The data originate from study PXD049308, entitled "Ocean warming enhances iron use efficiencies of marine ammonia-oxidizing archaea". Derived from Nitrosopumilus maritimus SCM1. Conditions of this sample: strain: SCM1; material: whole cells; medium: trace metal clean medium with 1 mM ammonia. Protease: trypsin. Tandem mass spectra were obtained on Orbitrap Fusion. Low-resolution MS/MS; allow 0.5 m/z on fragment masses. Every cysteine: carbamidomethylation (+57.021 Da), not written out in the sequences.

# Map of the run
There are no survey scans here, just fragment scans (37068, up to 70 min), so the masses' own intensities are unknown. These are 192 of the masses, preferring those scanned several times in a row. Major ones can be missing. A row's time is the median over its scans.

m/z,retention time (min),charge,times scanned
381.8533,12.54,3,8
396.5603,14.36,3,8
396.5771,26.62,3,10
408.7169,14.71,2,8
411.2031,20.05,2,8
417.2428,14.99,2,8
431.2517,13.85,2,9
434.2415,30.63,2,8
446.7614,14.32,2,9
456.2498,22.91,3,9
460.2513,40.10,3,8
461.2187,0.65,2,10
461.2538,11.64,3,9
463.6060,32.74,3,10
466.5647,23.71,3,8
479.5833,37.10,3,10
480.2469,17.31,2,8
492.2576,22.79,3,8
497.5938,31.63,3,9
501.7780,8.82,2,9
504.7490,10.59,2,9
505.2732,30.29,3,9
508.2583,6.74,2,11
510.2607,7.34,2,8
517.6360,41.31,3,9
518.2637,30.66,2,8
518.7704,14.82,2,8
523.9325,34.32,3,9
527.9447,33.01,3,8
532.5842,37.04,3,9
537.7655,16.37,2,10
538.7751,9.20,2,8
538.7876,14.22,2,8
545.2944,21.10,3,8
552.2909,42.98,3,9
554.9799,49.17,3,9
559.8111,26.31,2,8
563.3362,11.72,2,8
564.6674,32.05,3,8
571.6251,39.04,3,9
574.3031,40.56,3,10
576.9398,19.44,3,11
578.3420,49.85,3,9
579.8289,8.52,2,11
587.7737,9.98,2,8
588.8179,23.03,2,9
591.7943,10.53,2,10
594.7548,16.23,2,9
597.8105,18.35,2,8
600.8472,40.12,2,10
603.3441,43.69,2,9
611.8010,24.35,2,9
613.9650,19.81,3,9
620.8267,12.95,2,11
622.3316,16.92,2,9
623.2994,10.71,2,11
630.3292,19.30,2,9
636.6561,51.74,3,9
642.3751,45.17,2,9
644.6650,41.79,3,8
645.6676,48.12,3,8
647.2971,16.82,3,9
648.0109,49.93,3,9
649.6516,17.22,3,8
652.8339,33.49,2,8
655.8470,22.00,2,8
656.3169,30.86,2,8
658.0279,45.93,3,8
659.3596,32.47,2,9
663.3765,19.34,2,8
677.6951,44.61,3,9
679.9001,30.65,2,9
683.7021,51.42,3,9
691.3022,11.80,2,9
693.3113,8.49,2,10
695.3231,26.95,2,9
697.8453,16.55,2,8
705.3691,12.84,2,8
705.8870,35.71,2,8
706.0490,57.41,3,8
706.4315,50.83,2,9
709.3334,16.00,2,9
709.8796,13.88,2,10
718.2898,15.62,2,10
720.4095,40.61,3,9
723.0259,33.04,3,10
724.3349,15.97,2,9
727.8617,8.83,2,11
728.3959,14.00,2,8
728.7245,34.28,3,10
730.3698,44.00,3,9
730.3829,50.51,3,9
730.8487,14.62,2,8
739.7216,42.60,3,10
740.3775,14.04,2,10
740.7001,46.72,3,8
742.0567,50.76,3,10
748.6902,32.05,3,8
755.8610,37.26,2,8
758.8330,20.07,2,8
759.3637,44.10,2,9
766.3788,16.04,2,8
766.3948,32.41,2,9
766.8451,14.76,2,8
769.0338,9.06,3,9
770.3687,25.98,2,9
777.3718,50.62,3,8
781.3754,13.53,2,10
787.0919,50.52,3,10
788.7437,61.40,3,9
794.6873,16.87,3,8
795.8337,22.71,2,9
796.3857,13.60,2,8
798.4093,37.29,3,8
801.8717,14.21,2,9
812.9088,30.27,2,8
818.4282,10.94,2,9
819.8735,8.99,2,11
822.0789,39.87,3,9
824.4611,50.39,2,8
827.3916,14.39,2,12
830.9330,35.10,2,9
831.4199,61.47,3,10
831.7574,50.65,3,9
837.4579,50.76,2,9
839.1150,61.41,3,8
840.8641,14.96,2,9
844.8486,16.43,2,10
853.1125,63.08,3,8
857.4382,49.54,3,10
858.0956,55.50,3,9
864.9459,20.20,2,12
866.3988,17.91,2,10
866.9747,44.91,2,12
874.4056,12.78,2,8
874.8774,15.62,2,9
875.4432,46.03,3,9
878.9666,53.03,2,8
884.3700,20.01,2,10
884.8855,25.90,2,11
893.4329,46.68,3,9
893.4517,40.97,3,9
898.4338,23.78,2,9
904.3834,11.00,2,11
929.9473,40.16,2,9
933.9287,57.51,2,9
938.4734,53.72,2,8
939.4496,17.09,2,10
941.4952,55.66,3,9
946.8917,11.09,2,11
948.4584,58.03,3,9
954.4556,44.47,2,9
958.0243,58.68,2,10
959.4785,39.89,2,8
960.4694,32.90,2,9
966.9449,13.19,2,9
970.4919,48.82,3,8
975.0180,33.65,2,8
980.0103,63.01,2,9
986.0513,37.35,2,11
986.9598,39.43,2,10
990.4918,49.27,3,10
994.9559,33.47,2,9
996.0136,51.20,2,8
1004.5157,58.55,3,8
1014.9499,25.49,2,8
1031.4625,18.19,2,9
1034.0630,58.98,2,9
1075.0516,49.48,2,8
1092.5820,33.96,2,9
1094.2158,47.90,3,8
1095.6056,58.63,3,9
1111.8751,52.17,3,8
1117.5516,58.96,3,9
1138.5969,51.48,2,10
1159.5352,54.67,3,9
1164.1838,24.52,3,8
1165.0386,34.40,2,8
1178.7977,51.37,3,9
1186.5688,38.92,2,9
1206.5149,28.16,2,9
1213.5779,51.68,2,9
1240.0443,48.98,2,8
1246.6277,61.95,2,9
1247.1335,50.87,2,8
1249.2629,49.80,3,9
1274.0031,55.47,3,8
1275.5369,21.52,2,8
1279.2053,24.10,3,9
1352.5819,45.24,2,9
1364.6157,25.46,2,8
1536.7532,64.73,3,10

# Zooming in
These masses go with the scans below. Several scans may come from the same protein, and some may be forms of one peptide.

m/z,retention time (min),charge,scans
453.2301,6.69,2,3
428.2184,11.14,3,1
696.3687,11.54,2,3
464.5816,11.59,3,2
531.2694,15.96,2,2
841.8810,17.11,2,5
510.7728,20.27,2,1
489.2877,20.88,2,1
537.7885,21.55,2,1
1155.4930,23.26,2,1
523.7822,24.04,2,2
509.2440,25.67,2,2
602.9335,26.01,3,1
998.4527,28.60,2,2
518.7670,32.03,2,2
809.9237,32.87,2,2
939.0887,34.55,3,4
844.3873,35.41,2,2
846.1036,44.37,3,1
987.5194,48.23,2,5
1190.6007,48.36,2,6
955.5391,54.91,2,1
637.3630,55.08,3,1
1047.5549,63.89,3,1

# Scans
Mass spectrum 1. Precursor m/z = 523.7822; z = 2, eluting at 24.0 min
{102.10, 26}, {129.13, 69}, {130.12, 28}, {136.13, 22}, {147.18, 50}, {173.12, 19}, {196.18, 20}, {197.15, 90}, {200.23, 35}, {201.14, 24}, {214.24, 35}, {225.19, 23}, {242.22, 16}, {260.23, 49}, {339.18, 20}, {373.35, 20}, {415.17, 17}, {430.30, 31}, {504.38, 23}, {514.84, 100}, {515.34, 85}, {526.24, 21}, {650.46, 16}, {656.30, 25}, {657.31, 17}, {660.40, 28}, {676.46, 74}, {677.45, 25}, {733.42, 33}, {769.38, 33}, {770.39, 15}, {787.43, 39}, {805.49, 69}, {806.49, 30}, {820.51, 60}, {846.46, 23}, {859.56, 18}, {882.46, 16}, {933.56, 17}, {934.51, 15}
Possible sequences:
#1 QLEGDMLLK | 99%
From: histidine kinase (Nmar_1766, A9A3W2)
Assigned peaks: 514.84 prec-H2O++ | 676.46 y6 | 129.13 y1-H2O | 805.49 y7 | 147.18 y1 | 260.23 y2 | 787.43 b7 | 214.24 a2 | 769.38 b7-H2O | 806.49 y7 13C | 677.45 y6 13C | 656.30 b6-H2O | 504.38 y4 | 225.19 b2-NH3 | 526.24 b5-NH3 | 373.35 y3 | 242.22 b2 | 882.46 b8-H2O

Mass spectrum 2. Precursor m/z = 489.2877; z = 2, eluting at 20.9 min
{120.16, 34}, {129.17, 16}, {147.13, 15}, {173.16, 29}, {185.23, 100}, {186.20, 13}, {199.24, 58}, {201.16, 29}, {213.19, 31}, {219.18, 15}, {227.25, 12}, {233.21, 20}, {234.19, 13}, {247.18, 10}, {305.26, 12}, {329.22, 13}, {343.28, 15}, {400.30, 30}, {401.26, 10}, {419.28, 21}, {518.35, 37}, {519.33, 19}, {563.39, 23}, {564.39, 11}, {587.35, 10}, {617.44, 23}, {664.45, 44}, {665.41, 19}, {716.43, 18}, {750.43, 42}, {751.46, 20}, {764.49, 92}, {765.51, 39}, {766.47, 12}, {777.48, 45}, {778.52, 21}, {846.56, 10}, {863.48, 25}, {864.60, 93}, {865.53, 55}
Possible sequences:
#1 ISLTYGPVK | 99%
From: histidine kinase (Nmar_1766, A9A3W2)
Assigned peaks: 864.60 y8 | 865.53 y8 13C | 777.48 y7 | 664.45 y6 | 400.30 y4 | 173.16 a2 | 201.16 b2 | 563.39 y5 | 617.44 b6-H2O | 778.52 y7 13C | 665.41 y6 13C | 129.17 y1-H2O | 147.13 y1 | 343.28 y3 | 564.39 y5 13C | 846.56 y8-H2O | 401.26 y4 13C

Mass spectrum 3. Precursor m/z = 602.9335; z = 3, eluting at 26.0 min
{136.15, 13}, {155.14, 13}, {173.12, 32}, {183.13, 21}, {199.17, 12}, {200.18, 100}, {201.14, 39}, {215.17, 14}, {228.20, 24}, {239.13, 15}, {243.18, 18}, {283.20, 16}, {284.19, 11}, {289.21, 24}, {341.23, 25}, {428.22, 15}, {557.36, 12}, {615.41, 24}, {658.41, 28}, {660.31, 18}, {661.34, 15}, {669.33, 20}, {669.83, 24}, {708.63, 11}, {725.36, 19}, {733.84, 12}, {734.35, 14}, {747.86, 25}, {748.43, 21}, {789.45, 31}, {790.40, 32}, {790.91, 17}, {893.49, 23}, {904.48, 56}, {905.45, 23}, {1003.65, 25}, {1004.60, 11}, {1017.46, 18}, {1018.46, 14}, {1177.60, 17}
Possible sequences:
#1 NILECCLDMTESHGK | 99%
From: histidine kinase (Nmar_1766, A9A3W2)
Assigned peaks: 200.18 a2 | 904.48 y8 | 790.40 b6 or y13++ | 789.45 y7 | 658.41 y6 | 341.23 y3 | 228.20 b2 | 905.45 y8 13C | 669.33 y11++ | 660.31 y11-H2O++ | 1017.46 y9 | 1177.60 y10 | 428.22 y4 | 557.36 y5 | 733.84 y12++ or b12++

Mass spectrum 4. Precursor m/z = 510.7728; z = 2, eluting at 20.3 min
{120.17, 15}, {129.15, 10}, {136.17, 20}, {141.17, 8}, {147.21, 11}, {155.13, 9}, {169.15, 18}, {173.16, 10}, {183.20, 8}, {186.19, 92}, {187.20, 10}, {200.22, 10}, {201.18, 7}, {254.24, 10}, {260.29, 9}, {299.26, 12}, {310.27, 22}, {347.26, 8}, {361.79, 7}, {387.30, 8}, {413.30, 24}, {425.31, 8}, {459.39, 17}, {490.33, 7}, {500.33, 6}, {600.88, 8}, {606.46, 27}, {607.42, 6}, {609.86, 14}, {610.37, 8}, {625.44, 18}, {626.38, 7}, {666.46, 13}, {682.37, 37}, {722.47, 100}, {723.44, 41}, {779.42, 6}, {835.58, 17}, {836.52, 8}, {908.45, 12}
Possible sequences:
#1 ANLPSLDYK | 99%
From: histidine kinase (Nmar_1766, A9A3W2)
Assigned peaks: 722.47 y6 | 186.19 b2 | 723.44 y6 13C | 310.27 y2 | 136.17 immonium Y | 169.15 b2-NH3 | 625.44 y5 | 835.58 y7 | 299.26 b3 | 147.21 y1 | 129.15 y1-H2O | 425.31 y3 | 836.52 y7 13C | 361.79 y6++ | 626.38 y5 13C

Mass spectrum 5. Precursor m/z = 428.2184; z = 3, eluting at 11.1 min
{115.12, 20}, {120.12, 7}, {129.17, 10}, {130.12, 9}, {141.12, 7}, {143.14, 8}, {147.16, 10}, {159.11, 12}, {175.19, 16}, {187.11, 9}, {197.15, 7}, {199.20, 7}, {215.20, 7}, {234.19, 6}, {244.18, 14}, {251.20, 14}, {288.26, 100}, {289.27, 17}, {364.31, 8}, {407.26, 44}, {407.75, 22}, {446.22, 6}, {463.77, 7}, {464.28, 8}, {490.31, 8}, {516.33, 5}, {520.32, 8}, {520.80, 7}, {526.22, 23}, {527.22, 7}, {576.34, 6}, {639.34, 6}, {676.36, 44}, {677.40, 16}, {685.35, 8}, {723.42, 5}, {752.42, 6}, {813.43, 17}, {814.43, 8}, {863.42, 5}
Possible sequences:
#1 GGELLHGESDIR | 99%
From: histidine kinase (Nmar_1766, A9A3W2)
Assigned peaks: 288.26 y2 | 407.26 y7++ | 676.36 y6 | 115.12 b2 | 813.43 y7 | 677.40 y6 13C | 175.19 y1 | 244.18 b3 | 814.43 y7 13C | 490.31 y4 | 520.32 y9++ | 463.77 y8++

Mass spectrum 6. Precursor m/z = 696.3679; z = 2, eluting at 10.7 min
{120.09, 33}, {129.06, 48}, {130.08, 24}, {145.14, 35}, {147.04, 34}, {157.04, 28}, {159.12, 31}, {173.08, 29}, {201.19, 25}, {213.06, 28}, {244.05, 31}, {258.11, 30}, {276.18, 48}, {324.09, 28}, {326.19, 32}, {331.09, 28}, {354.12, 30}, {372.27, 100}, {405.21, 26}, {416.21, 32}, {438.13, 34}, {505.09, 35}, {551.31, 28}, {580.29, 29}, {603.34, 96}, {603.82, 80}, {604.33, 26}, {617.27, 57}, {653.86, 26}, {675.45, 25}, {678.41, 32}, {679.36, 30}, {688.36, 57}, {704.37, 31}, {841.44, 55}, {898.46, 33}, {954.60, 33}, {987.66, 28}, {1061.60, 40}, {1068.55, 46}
Possible sequences:
#1 SVHNLHSVLEEK | 99%
From: TATA-box-binding protein (tbp, A9A4W1)
Assigned peaks: 603.34 y10++ | 688.36 b6 | 617.27 y5 | 841.44 y7 | 129.06 y1-H2O | 276.18 y2 | 1068.55 y9 | 147.04 y1 | 438.13 b4 | 954.60 y8 | 704.37 y6 | 159.12 a2 | 987.66 b9 | 324.09 b3 | 551.31 b5 | 405.21 y3

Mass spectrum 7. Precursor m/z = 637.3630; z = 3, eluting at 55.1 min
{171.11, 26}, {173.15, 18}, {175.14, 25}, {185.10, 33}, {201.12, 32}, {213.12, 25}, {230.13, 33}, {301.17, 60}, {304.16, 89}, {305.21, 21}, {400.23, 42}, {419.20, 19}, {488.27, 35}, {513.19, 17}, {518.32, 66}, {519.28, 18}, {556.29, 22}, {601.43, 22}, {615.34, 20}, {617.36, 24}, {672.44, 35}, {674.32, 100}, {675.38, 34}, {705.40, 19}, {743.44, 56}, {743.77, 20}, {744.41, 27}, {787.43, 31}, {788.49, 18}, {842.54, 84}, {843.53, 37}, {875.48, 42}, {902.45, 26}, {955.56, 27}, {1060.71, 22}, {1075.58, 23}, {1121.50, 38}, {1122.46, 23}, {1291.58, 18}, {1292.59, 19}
Possible sequences:
#1 NDAVITVQNIVAAINLGGK | 99%
From: TATA-box-binding protein (tbp, A9A4W1)
Assigned peaks: 842.54 y9 | 301.17 b3 | 743.44 y8 | 400.23 b4 | 843.53 y9 13C | 672.44 y7 | 488.27 y5 | 230.13 b2 | 955.56 b9 or y10 | 213.12 b2-NH3 | 601.43 y6 | 513.19 b5

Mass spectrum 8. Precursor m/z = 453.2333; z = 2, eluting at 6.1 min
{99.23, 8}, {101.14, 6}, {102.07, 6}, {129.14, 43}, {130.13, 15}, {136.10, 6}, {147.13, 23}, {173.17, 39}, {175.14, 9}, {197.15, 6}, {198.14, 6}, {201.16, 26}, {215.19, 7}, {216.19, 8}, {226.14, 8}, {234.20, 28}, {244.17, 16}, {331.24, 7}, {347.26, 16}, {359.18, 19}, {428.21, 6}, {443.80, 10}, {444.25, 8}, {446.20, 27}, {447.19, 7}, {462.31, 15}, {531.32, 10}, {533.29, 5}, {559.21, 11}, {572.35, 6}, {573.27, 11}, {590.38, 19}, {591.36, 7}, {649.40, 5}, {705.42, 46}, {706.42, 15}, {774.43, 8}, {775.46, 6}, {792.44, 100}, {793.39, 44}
Possible sequences:
#1 LSDQDISK | 99%
From: histidine kinase (Nmar_1766, A9A3W2)
Assigned peaks: 792.44 y7 | 705.42 y6 | 793.39 y7 13C | 129.14 y1-H2O | 173.17 a2 | 234.20 y2 | 201.16 b2 | 147.13 y1 | 590.38 y5 | 347.26 y3 | 706.42 y6 13C | 462.31 y4 | 559.21 b5 | 573.27 y5-NH3 | 531.32 a5 | 216.19 y2-H2O | 774.43 y7-H2O | 591.36 y5 13C | 572.35 y5-H2O

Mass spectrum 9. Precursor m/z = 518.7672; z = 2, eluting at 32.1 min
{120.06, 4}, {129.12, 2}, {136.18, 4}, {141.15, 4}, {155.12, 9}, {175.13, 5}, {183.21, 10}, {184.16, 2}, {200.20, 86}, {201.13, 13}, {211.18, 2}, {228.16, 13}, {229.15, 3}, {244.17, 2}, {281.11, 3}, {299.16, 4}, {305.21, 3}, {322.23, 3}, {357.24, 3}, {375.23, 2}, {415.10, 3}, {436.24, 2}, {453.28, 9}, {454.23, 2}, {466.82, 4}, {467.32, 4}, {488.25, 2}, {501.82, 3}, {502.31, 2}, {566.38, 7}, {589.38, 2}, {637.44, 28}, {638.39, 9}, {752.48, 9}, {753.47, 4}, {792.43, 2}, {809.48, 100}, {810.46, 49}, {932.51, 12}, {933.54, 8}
Possible sequences:
#1 NIGDALMFR | 99%
From: histidine kinase (Nmar_1766, A9A3W2)
Assigned peaks: 809.48 y7 | 200.20 a2 | 810.46 y7 13C | 637.44 y5 | 228.16 b2 | 752.48 y6 | 453.28 y3 | 638.39 y5 13C | 175.13 y1 | 753.47 y6 13C | 120.06 immonium F | 322.23 y2 | 305.21 y2-NH3 | 436.24 y3-NH3 | 792.43 y7-NH3 | 211.18 b2-NH3

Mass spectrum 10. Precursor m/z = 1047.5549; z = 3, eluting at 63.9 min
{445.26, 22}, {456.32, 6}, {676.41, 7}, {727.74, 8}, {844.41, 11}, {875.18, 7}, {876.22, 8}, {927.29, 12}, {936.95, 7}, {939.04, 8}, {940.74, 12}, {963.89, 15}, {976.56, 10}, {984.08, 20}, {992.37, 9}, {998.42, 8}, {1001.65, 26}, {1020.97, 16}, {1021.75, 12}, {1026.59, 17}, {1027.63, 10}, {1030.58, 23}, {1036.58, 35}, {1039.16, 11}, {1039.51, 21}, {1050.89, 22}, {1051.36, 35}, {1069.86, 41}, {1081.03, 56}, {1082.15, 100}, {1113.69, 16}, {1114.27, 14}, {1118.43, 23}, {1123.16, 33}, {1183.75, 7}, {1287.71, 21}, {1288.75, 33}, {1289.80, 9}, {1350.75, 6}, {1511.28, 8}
Possible sequences:
#1 LPLDDVTDEVGTISDLGIPAIMLFGIPSNK | 60%
#2 anything else | 40%
From: Delta-aminolevulinic acid dehydratase (Nmar_0509, A9A1Z2), if the peptide is right
Assigned peaks: 445.26 y4 | 1287.71 y12 | 927.29 b18++ | 998.42 b9 | 1350.75 b13-H2O

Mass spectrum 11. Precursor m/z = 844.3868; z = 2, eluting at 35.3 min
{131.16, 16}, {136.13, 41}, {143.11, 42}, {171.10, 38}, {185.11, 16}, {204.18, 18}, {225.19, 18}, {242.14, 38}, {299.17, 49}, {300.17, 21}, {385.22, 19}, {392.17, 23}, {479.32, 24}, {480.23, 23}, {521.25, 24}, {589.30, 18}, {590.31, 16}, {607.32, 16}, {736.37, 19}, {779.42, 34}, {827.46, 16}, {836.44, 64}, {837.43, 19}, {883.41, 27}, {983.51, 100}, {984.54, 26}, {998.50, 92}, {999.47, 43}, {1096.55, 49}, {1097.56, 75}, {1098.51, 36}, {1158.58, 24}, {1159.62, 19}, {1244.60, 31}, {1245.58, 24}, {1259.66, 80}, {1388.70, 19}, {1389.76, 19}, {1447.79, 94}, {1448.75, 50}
Possible sequences:
#1 GLEGSFVDFEQSGMGK | 99%
From: histidine kinase (Nmar_1766, A9A3W2)
Assigned peaks: 998.50 y9 | 1097.56 y10 | 999.47 y9 13C | 143.11 a2 | 171.10 b2 | 1098.51 y10 13C | 1244.60 y11 | 883.41 y8 | 479.32 y5 | 1245.58 y11 13C | 392.17 y4 | 300.17 b3 | 1388.70 y13 | 736.37 y7 | 1389.76 y13 13C | 204.18 y2 | 589.30 y6-H2O | 607.32 y6

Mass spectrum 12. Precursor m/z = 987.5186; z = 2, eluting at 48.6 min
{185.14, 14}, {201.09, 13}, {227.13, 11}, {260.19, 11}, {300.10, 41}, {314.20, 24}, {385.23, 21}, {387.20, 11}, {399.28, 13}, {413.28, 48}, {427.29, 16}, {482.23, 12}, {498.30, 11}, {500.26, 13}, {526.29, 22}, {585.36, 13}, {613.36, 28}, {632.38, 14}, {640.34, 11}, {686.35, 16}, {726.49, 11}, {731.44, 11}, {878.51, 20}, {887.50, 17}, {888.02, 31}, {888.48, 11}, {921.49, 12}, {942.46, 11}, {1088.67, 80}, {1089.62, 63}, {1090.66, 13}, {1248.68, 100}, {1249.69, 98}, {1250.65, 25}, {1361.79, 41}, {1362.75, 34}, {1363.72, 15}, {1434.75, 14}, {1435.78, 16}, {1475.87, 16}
Possible sequences:
#1 LSPSDLICPIFVQEDIK | 99%
From: Delta-aminolevulinic acid dehydratase (Nmar_0509, A9A1Z2)
Assigned peaks: 1248.68 y10 | 1249.69 y10 13C | 1088.67 y9 | 1089.62 y9 13C | 1361.79 y11 | 1362.75 y11 13C | 613.36 b6 | 385.23 b4 | 878.51 y7 | 887.50 y15++ | 632.38 y5 | 500.26 b5 | 201.09 b2 | 585.36 a6 | 482.23 b5-H2O | 260.19 y2 | 726.49 b7 | 731.44 y6

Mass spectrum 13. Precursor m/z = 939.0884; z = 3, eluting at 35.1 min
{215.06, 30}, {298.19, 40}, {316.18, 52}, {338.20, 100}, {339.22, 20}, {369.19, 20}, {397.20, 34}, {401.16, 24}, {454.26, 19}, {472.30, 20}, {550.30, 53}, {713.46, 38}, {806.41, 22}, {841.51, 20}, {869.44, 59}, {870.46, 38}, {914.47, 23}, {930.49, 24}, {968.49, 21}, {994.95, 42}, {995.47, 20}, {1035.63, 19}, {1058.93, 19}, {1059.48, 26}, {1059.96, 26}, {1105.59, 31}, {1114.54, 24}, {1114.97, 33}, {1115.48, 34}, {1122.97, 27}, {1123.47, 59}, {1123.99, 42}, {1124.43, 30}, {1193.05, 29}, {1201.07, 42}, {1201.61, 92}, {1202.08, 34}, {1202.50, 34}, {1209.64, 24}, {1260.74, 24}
Possible sequences:
#1 VDTVGVQECFSNNMEHVGVYPDYR | 99%
From: histidine kinase (Nmar_1766, A9A3W2)
Assigned peaks: 338.20 y2 | 1123.47 y18++ | 869.44 y7 | 550.30 y4 | 316.18 b3 | 1201.07 y20++ | 298.19 b3-H2O | 870.46 y7 13C | 713.46 y5 | 397.20 b4-H2O | 1105.59 y9 | 215.06 b2 | 914.47 y15++ | 968.49 y8 | 472.30 b5 | 454.26 b5-H2O | 1058.93 y17++

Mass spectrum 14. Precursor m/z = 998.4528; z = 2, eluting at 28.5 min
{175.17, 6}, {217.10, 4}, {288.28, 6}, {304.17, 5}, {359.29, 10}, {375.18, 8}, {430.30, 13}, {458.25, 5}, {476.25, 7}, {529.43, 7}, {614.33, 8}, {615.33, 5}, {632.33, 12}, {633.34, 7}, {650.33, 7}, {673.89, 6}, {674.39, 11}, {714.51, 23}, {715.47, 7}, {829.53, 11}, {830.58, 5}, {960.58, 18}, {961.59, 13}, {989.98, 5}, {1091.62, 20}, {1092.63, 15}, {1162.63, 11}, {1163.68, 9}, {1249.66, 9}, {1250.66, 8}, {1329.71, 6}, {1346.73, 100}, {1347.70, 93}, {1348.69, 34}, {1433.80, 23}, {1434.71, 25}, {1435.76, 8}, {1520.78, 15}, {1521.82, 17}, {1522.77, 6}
Possible sequences:
#1 AGMDTSSPSAMMDGQVAAIR | 99%
From: Delta-aminolevulinic acid dehydratase (Nmar_0509, A9A1Z2)
Assigned peaks: 1346.73 y13 | 1347.70 y13 13C | 1434.71 y14 13C | 714.51 y7 | 1433.80 y14 | 1091.62 y10 | 960.58 y9 | 1521.82 y15 13C | 1520.78 y15 | 1092.63 y10 13C | 430.30 y4 | 961.59 y9 13C | 632.33 b7-H2O | 1162.63 y11 | 829.53 y8 | 359.29 y3 | 1249.66 y12 | 1163.68 y11 13C | 375.18 b4 | 1250.66 y12 13C | 476.25 b5 | 715.47 y7 13C | 650.33 b7 | 529.43 y5 | 175.17 y1 | 673.89 y13++ | 288.28 y2 | 1329.71 y13-NH3 | 830.58 y8 13C | 458.25 b5-H2O

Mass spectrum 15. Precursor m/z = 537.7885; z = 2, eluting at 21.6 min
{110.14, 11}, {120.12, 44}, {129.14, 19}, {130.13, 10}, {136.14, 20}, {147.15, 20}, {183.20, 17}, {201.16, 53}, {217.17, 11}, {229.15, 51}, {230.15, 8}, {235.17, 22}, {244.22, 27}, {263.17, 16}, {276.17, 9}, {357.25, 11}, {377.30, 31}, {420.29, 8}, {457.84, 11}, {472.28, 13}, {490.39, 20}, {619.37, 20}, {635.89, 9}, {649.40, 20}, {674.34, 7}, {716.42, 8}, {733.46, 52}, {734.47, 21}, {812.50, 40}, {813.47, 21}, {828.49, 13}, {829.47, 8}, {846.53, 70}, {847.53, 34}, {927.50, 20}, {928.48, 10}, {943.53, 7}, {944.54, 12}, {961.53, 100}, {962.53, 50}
Possible sequences:
#1 IDLNEITEK | 99%
From: TATA-box-binding protein (tbp, A9A4W1)
Assigned peaks: 961.53 y8 | 846.53 y7 | 201.16 a2 | 733.46 y6 | 229.15 b2 | 962.53 y8 13C | 847.53 y7 13C | 377.30 y3 | 734.47 y6 13C | 619.37 y5 | 147.15 y1 | 490.39 y4 | 129.14 y1-H2O | 472.28 y8-H2O++ or y4-H2O | 828.49 y7-H2O | 944.54 y8-NH3 | 276.17 y2 | 716.42 y6-NH3 | 943.53 y8-H2O

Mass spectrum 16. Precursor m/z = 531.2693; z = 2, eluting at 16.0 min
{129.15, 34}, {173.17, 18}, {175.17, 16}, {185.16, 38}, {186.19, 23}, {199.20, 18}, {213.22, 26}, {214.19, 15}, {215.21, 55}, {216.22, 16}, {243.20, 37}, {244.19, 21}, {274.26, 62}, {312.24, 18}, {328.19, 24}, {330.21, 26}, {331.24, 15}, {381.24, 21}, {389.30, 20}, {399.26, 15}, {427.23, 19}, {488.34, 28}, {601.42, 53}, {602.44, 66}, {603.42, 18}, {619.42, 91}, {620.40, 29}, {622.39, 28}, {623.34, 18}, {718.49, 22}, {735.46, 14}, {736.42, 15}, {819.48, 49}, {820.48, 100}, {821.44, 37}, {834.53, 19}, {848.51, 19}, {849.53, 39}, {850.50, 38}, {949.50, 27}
Possible sequences:
#1 IESMPSIER | 99%
From: Delta-aminolevulinic acid dehydratase (Nmar_0509, A9A1Z2)
Assigned peaks: 215.21 a2 | 601.42 y5 | 819.48 y7 | 243.20 b2 | 330.21 b3 | 312.24 b3-H2O | 175.17 y1 | 399.26 y3-H2O

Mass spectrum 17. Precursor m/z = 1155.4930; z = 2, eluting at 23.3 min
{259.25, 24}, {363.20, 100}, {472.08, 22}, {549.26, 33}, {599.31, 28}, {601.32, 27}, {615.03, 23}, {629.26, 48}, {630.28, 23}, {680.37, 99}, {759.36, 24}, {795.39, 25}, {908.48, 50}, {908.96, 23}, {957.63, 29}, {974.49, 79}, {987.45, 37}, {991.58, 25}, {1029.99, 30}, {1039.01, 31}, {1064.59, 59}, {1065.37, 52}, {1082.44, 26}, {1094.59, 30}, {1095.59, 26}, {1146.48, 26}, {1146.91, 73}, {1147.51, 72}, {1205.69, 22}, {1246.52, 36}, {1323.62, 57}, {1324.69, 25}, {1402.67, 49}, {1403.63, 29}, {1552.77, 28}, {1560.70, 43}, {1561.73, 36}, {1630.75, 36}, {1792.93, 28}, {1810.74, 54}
Possible sequences:
#1 FSQHEENDCVGVIDMADSTR | 99%
From: histidine kinase (Nmar_1766, A9A3W2)
Assigned peaks: 363.20 y3 or b3 | 680.37 y6 | 974.49 y17++ or b17++ | 1146.91 prec-H2O++ | 1147.51 b9 | 1064.59 y10 | 1323.62 y12 | 1810.74 y16 | 908.48 y8 | 1402.67 b12 | 629.26 b5 | 987.45 b8 | 1246.52 b10 | 1630.75 b14 | 549.26 y5 | 1403.63 b12 13C | 1552.77 y14 | 601.32 a5 | 1082.44 y19++ | 795.39 y7 | 1324.69 y12 13C | 259.25 y2-NH3 | 615.03 b10-H2O++ | 630.28 b5 13C

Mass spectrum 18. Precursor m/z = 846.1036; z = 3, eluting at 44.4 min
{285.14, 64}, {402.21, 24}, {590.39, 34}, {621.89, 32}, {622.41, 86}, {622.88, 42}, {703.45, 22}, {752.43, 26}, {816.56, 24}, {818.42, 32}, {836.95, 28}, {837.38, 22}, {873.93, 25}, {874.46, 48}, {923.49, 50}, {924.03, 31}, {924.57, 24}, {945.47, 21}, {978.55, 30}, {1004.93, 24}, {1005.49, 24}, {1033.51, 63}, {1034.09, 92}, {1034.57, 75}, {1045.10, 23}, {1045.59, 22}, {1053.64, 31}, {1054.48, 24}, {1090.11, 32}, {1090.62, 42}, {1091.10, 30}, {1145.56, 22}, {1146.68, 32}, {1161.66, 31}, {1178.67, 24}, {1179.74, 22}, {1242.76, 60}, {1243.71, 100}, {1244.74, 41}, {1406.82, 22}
Possible sequences:
#1 AASQLGYVNENEVTDEILSSIKR | 90%
From: Delta-aminolevulinic acid dehydratase (Nmar_0509, A9A1Z2)
Assigned peaks: 285.14 y2-H2O | 1033.51 b10 or y18++ | 923.49 y16++ | 590.39 y5 | 1090.11 y19++ | 1161.66 y10 | 752.43 y13++ | 873.93 y15++ | 1004.93 y17++ | 816.56 y7 | 703.45 y6 | 1145.56 y20-NH3++ or y20-H2O++ | 945.47 y8

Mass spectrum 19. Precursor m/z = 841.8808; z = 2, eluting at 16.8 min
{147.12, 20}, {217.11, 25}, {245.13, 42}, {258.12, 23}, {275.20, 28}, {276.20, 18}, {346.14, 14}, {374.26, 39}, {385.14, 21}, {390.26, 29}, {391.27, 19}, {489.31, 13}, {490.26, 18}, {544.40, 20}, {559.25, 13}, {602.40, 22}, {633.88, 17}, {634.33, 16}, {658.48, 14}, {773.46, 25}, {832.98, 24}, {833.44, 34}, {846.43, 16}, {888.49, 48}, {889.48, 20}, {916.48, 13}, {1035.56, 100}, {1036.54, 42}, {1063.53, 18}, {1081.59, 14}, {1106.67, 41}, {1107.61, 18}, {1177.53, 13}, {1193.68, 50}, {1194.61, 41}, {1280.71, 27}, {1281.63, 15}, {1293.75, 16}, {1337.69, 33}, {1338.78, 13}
Possible sequences:
#1 DETGSSAFDDNGIVQK | 99%
From: Delta-aminolevulinic acid dehydratase (Nmar_0509, A9A1Z2)
Assigned peaks: 1035.56 y9 | 1193.68 y11 | 888.49 y8 | 1036.54 y9 13C | 245.13 b2 | 1194.61 y11 13C | 1106.67 y10 | 374.26 y3 | 1337.69 y13 | 275.20 y2 | 1280.71 y12 | 217.11 a2 | 773.46 y7 | 832.98 prec-H2O++ | 258.12 y2-NH3 | 385.14 b4-H2O | 147.12 y1 | 889.48 y8 13C | 544.40 y5 | 1107.61 y10 13C | 490.26 b5 | 1281.63 y12 13C | 658.48 y6 | 346.14 b3 | 1338.78 y13 13C | 559.25 b6-H2O

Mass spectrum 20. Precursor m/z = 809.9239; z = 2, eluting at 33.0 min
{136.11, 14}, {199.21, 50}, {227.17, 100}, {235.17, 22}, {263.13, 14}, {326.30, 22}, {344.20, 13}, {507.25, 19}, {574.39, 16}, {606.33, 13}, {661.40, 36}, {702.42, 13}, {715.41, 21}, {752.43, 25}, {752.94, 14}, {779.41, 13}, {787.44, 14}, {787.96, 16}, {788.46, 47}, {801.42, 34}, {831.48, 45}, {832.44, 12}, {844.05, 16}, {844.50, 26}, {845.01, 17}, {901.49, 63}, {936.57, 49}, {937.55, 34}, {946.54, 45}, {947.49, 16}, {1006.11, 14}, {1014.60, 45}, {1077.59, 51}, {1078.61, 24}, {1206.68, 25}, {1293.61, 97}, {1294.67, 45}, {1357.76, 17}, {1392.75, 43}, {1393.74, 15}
Possible sequences:
#1 LLVSEMDGLSGQELK | 99%
From: histidine kinase (Nmar_1766, A9A3W2)
Assigned peaks: 227.17 b2 | 1293.61 y12 | 1077.59 y10 | 199.21 a2 | 788.46 b7 | 946.54 y9 | 1294.67 y12 13C | 831.48 y8 | 1392.75 y13 | 661.40 y6 | 1206.68 y11 | 1078.61 y10 13C | 326.30 b3 | 574.39 y5 | 947.49 y9 13C | 1393.74 y13 13C | 832.44 y8 13C

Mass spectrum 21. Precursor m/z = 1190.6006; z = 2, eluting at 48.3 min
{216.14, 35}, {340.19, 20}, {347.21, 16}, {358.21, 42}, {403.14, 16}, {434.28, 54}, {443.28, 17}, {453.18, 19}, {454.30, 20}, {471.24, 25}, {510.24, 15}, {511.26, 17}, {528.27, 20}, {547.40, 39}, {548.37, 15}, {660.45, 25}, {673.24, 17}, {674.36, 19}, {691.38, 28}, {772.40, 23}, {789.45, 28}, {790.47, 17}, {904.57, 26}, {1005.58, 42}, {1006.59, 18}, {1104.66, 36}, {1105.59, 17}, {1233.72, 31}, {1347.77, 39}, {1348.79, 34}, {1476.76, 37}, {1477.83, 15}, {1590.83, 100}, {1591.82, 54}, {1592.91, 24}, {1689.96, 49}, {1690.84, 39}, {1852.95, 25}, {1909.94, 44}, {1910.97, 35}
Compared with scan 18, the neutral mass is about 156.10 Da lighter. Moved by the same mass: scan 18's y5 to 434.28 (y4 here), y6 to 547.40 (y5 here), y7 to 660.45 (y6 here), y8 to 789.45 (y7 here), y10 to 1005.58 (y9 here).
Possible sequences:
#1 AASQLGYVNENEVTDEILSSIK | 99%
From: Delta-aminolevulinic acid dehydratase (Nmar_0509, A9A1Z2)
Assigned peaks: 1590.83 y14 | 434.28 y4 | 1689.96 y15 | 1909.94 y17 | 1005.58 y9 | 358.21 b4 | 547.40 y5 | 1690.84 y15 13C | 1347.77 y12 | 1476.76 y13 | 1104.66 y10 | 1910.97 y17 13C | 1348.79 y12 13C | 1233.72 y11 | 691.38 b7 | 789.45 y7 | 904.57 y8 or b9 | 1852.95 y16 | 471.24 b5 | 660.45 y6 | 772.40 b8-H2O | 454.30 b5-NH3 | 528.27 b6 | 340.19 b4-H2O | 674.36 b7-NH3 | 453.18 b5-H2O | 1006.59 y9 13C | 790.47 b8 | 673.24 b7-H2O | 1105.59 y10 13C | 511.26 b6-NH3 | 443.28 a5 | 347.21 y3 | 510.24 b6-H2O | 548.37 y5 13C | 1477.83 y13 13C

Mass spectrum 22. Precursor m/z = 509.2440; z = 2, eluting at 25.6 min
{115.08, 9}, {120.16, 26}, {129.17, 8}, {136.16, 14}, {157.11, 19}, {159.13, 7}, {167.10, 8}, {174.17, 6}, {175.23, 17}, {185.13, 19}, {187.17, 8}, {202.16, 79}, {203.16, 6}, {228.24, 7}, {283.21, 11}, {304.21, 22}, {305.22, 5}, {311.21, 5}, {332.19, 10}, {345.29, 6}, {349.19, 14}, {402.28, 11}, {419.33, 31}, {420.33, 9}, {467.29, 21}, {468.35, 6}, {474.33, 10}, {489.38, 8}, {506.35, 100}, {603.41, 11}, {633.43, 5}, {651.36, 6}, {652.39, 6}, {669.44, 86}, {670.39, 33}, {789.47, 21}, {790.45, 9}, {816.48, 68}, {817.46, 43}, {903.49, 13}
Possible sequences:
#1 SNFYSPFR | 99%
From: Delta-aminolevulinic acid dehydratase (Nmar_0509, A9A1Z2)
Assigned peaks: 506.35 y4 | 669.44 y5 | 202.16 b2 | 816.48 y6 | 817.46 y6 13C | 670.39 y5 13C | 419.33 y3 | 120.16 immonium F | 304.21 y2-H2O | 185.13 b2-NH3 | 157.11 y1-H2O | 175.23 y1 | 349.19 b3 | 136.16 immonium Y | 402.28 y3-NH3 | 332.19 b3-NH3 | 420.33 y3 13C | 489.38 y4-NH3 | 651.36 y5-H2O | 174.17 a2

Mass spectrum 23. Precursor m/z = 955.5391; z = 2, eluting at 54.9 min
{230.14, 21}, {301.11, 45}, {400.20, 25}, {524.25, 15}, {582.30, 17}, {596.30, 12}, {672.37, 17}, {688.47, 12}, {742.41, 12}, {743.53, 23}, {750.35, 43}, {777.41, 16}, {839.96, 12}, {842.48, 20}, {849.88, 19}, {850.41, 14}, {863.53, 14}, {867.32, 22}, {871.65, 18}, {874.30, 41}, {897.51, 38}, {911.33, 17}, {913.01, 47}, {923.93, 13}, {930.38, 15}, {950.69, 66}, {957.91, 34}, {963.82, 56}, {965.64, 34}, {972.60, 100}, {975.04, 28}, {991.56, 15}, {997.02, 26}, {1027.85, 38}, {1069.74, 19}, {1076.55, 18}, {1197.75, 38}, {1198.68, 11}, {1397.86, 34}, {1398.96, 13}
The same neutral mass as scan 7, in a different charge state and at about the same time. Recurring here: that scan's b2, b3, b4, y7, y8 and y9.
Possible sequences:
#1 NDAVITVQNIVAAINLGGK | 99%
From: TATA-box-binding protein (tbp, A9A4W1)
Assigned peaks: 301.11 b3 | 1197.75 y12 | 1397.86 y14 | 400.20 b4 | 743.53 y8 | 230.14 b2 | 842.48 y9 | 1069.74 y11 | 672.37 y7 | 1398.96 y14 13C | 596.30 b6-H2O | 1198.68 y12 13C

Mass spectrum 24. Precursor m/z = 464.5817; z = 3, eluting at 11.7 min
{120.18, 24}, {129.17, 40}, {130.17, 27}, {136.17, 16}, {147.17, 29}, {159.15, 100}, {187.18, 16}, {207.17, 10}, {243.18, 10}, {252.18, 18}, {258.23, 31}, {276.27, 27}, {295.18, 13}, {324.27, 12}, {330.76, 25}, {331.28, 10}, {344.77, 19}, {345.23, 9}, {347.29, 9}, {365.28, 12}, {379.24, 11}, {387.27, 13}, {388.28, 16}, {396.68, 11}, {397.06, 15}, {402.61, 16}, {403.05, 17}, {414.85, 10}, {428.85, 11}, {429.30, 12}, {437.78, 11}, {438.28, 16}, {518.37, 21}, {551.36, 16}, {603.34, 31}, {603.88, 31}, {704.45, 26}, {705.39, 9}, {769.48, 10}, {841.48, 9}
Same neutral mass as scan 6, at another charge. The peaks in common include that scan's b3, b4, b5, y1, y2, y6, y7 and y10++.
Possible sequences:
#1 SVHNLHSVLEEK | 99%
From: TATA-box-binding protein (tbp, A9A4W1)
Assigned peaks: 159.15 a2 | 129.17 y1-H2O | 258.23 y2-H2O | 603.34 y10++ | 147.17 y1 | 276.27 y2 | 704.45 y6 | 518.37 y4 | 344.77 b6++ | 388.28 b7++ or y3-NH3 | 187.18 b2 | 438.28 b4 | 551.36 b5 | 387.27 y3-H2O | 324.27 b3 | 379.24 b7-H2O++ | 437.78 b8++ | 428.85 b8-H2O++ | 705.39 y6 13C | 841.48 y7

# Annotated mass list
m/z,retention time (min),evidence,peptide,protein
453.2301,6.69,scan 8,LSDQDISK,histidine kinase (A9A3W2)
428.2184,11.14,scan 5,GGELLHGESDIR,histidine kinase (A9A3W2)
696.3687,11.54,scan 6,SVHNLHSVLEEK,tbp
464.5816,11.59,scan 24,SVHNLHSVLEEK,tbp
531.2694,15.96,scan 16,IESMPSIER,Delta-aminolevulinic acid dehydratase (A9A1Z2)
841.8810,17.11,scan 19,DETGSSAFDDNGIVQK,Delta-aminolevulinic acid dehydratase (A9A1Z2)
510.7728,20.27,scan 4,ANLPSLDYK,histidine kinase (A9A3W2)
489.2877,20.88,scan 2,ISLTYGPVK,histidine kinase (A9A3W2)
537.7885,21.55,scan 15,IDLNEITEK,tbp
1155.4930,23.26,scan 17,FSQHEENDCVGVIDMADSTR,histidine kinase (A9A3W2)
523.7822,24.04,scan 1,QLEGDMLLK,histidine kinase (A9A3W2)
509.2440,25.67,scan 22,SNFYSPFR,Delta-aminolevulinic acid dehydratase (A9A1Z2)
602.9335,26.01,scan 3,NILECCLDMTESHGK,histidine kinase (A9A3W2)
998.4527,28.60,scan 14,AGMDTSSPSAMMDGQVAAIR,Delta-aminolevulinic acid dehydratase (A9A1Z2)
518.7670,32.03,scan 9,NIGDALMFR,histidine kinase (A9A3W2)
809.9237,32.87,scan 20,LLVSEMDGLSGQELK,histidine kinase (A9A3W2)
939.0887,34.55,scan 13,VDTVGVQECFSNNMEHVGVYPDYR,histidine kinase (A9A3W2)
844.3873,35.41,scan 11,GLEGSFVDFEQSGMGK,histidine kinase (A9A3W2)
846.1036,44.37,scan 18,AASQLGYVNENEVTDEILSSIKR,Delta-aminolevulinic acid dehydratase (A9A1Z2)
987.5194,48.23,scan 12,LSPSDLICPIFVQEDIK,Delta-aminolevulinic acid dehydratase (A9A1Z2)
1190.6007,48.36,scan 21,AASQLGYVNENEVTDEILSSIK,Delta-aminolevulinic acid dehydratase (A9A1Z2)
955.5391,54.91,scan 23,NDAVITVQNIVAAINLGGK,tbp
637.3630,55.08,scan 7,NDAVITVQNIVAAINLGGK,tbp
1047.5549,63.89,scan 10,LPLDDVTDEVGTISDLGIPAIMLFGIPSNK (uncertain),"Delta-aminolevulinic acid dehydratase (A9A1Z2), if the peptide is right"

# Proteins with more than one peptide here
- Scans 1, 2, 3, 4, 5, 8, 9, 11, 13, 17 and 20: 11 peptides of histidine kinase (Nmar_1766, A9A3W2). These scans cover residues 42-53, 79-93, 153-168, 241-264, 385-413, 418-425, 448-456, 470-484 and 492-509 of its 591 residues.
- Scans 6, 7, 15, 23 and 24: 3 peptides of TATA-box-binding protein (tbp, A9A4W1). These scans cover residues 23-31, 95-113 and 169-180 of its 187 residues.
- Scans 12, 14, 16, 18, 19, 21 and 22: 7 peptides of Delta-aminolevulinic acid dehydratase (Nmar_0509, A9A1Z2). These scans cover residues 26-42, 47-55, 86-101, 158-177, 199-206 and 283-305 of its 326 residues. Scan 10 may belong here too.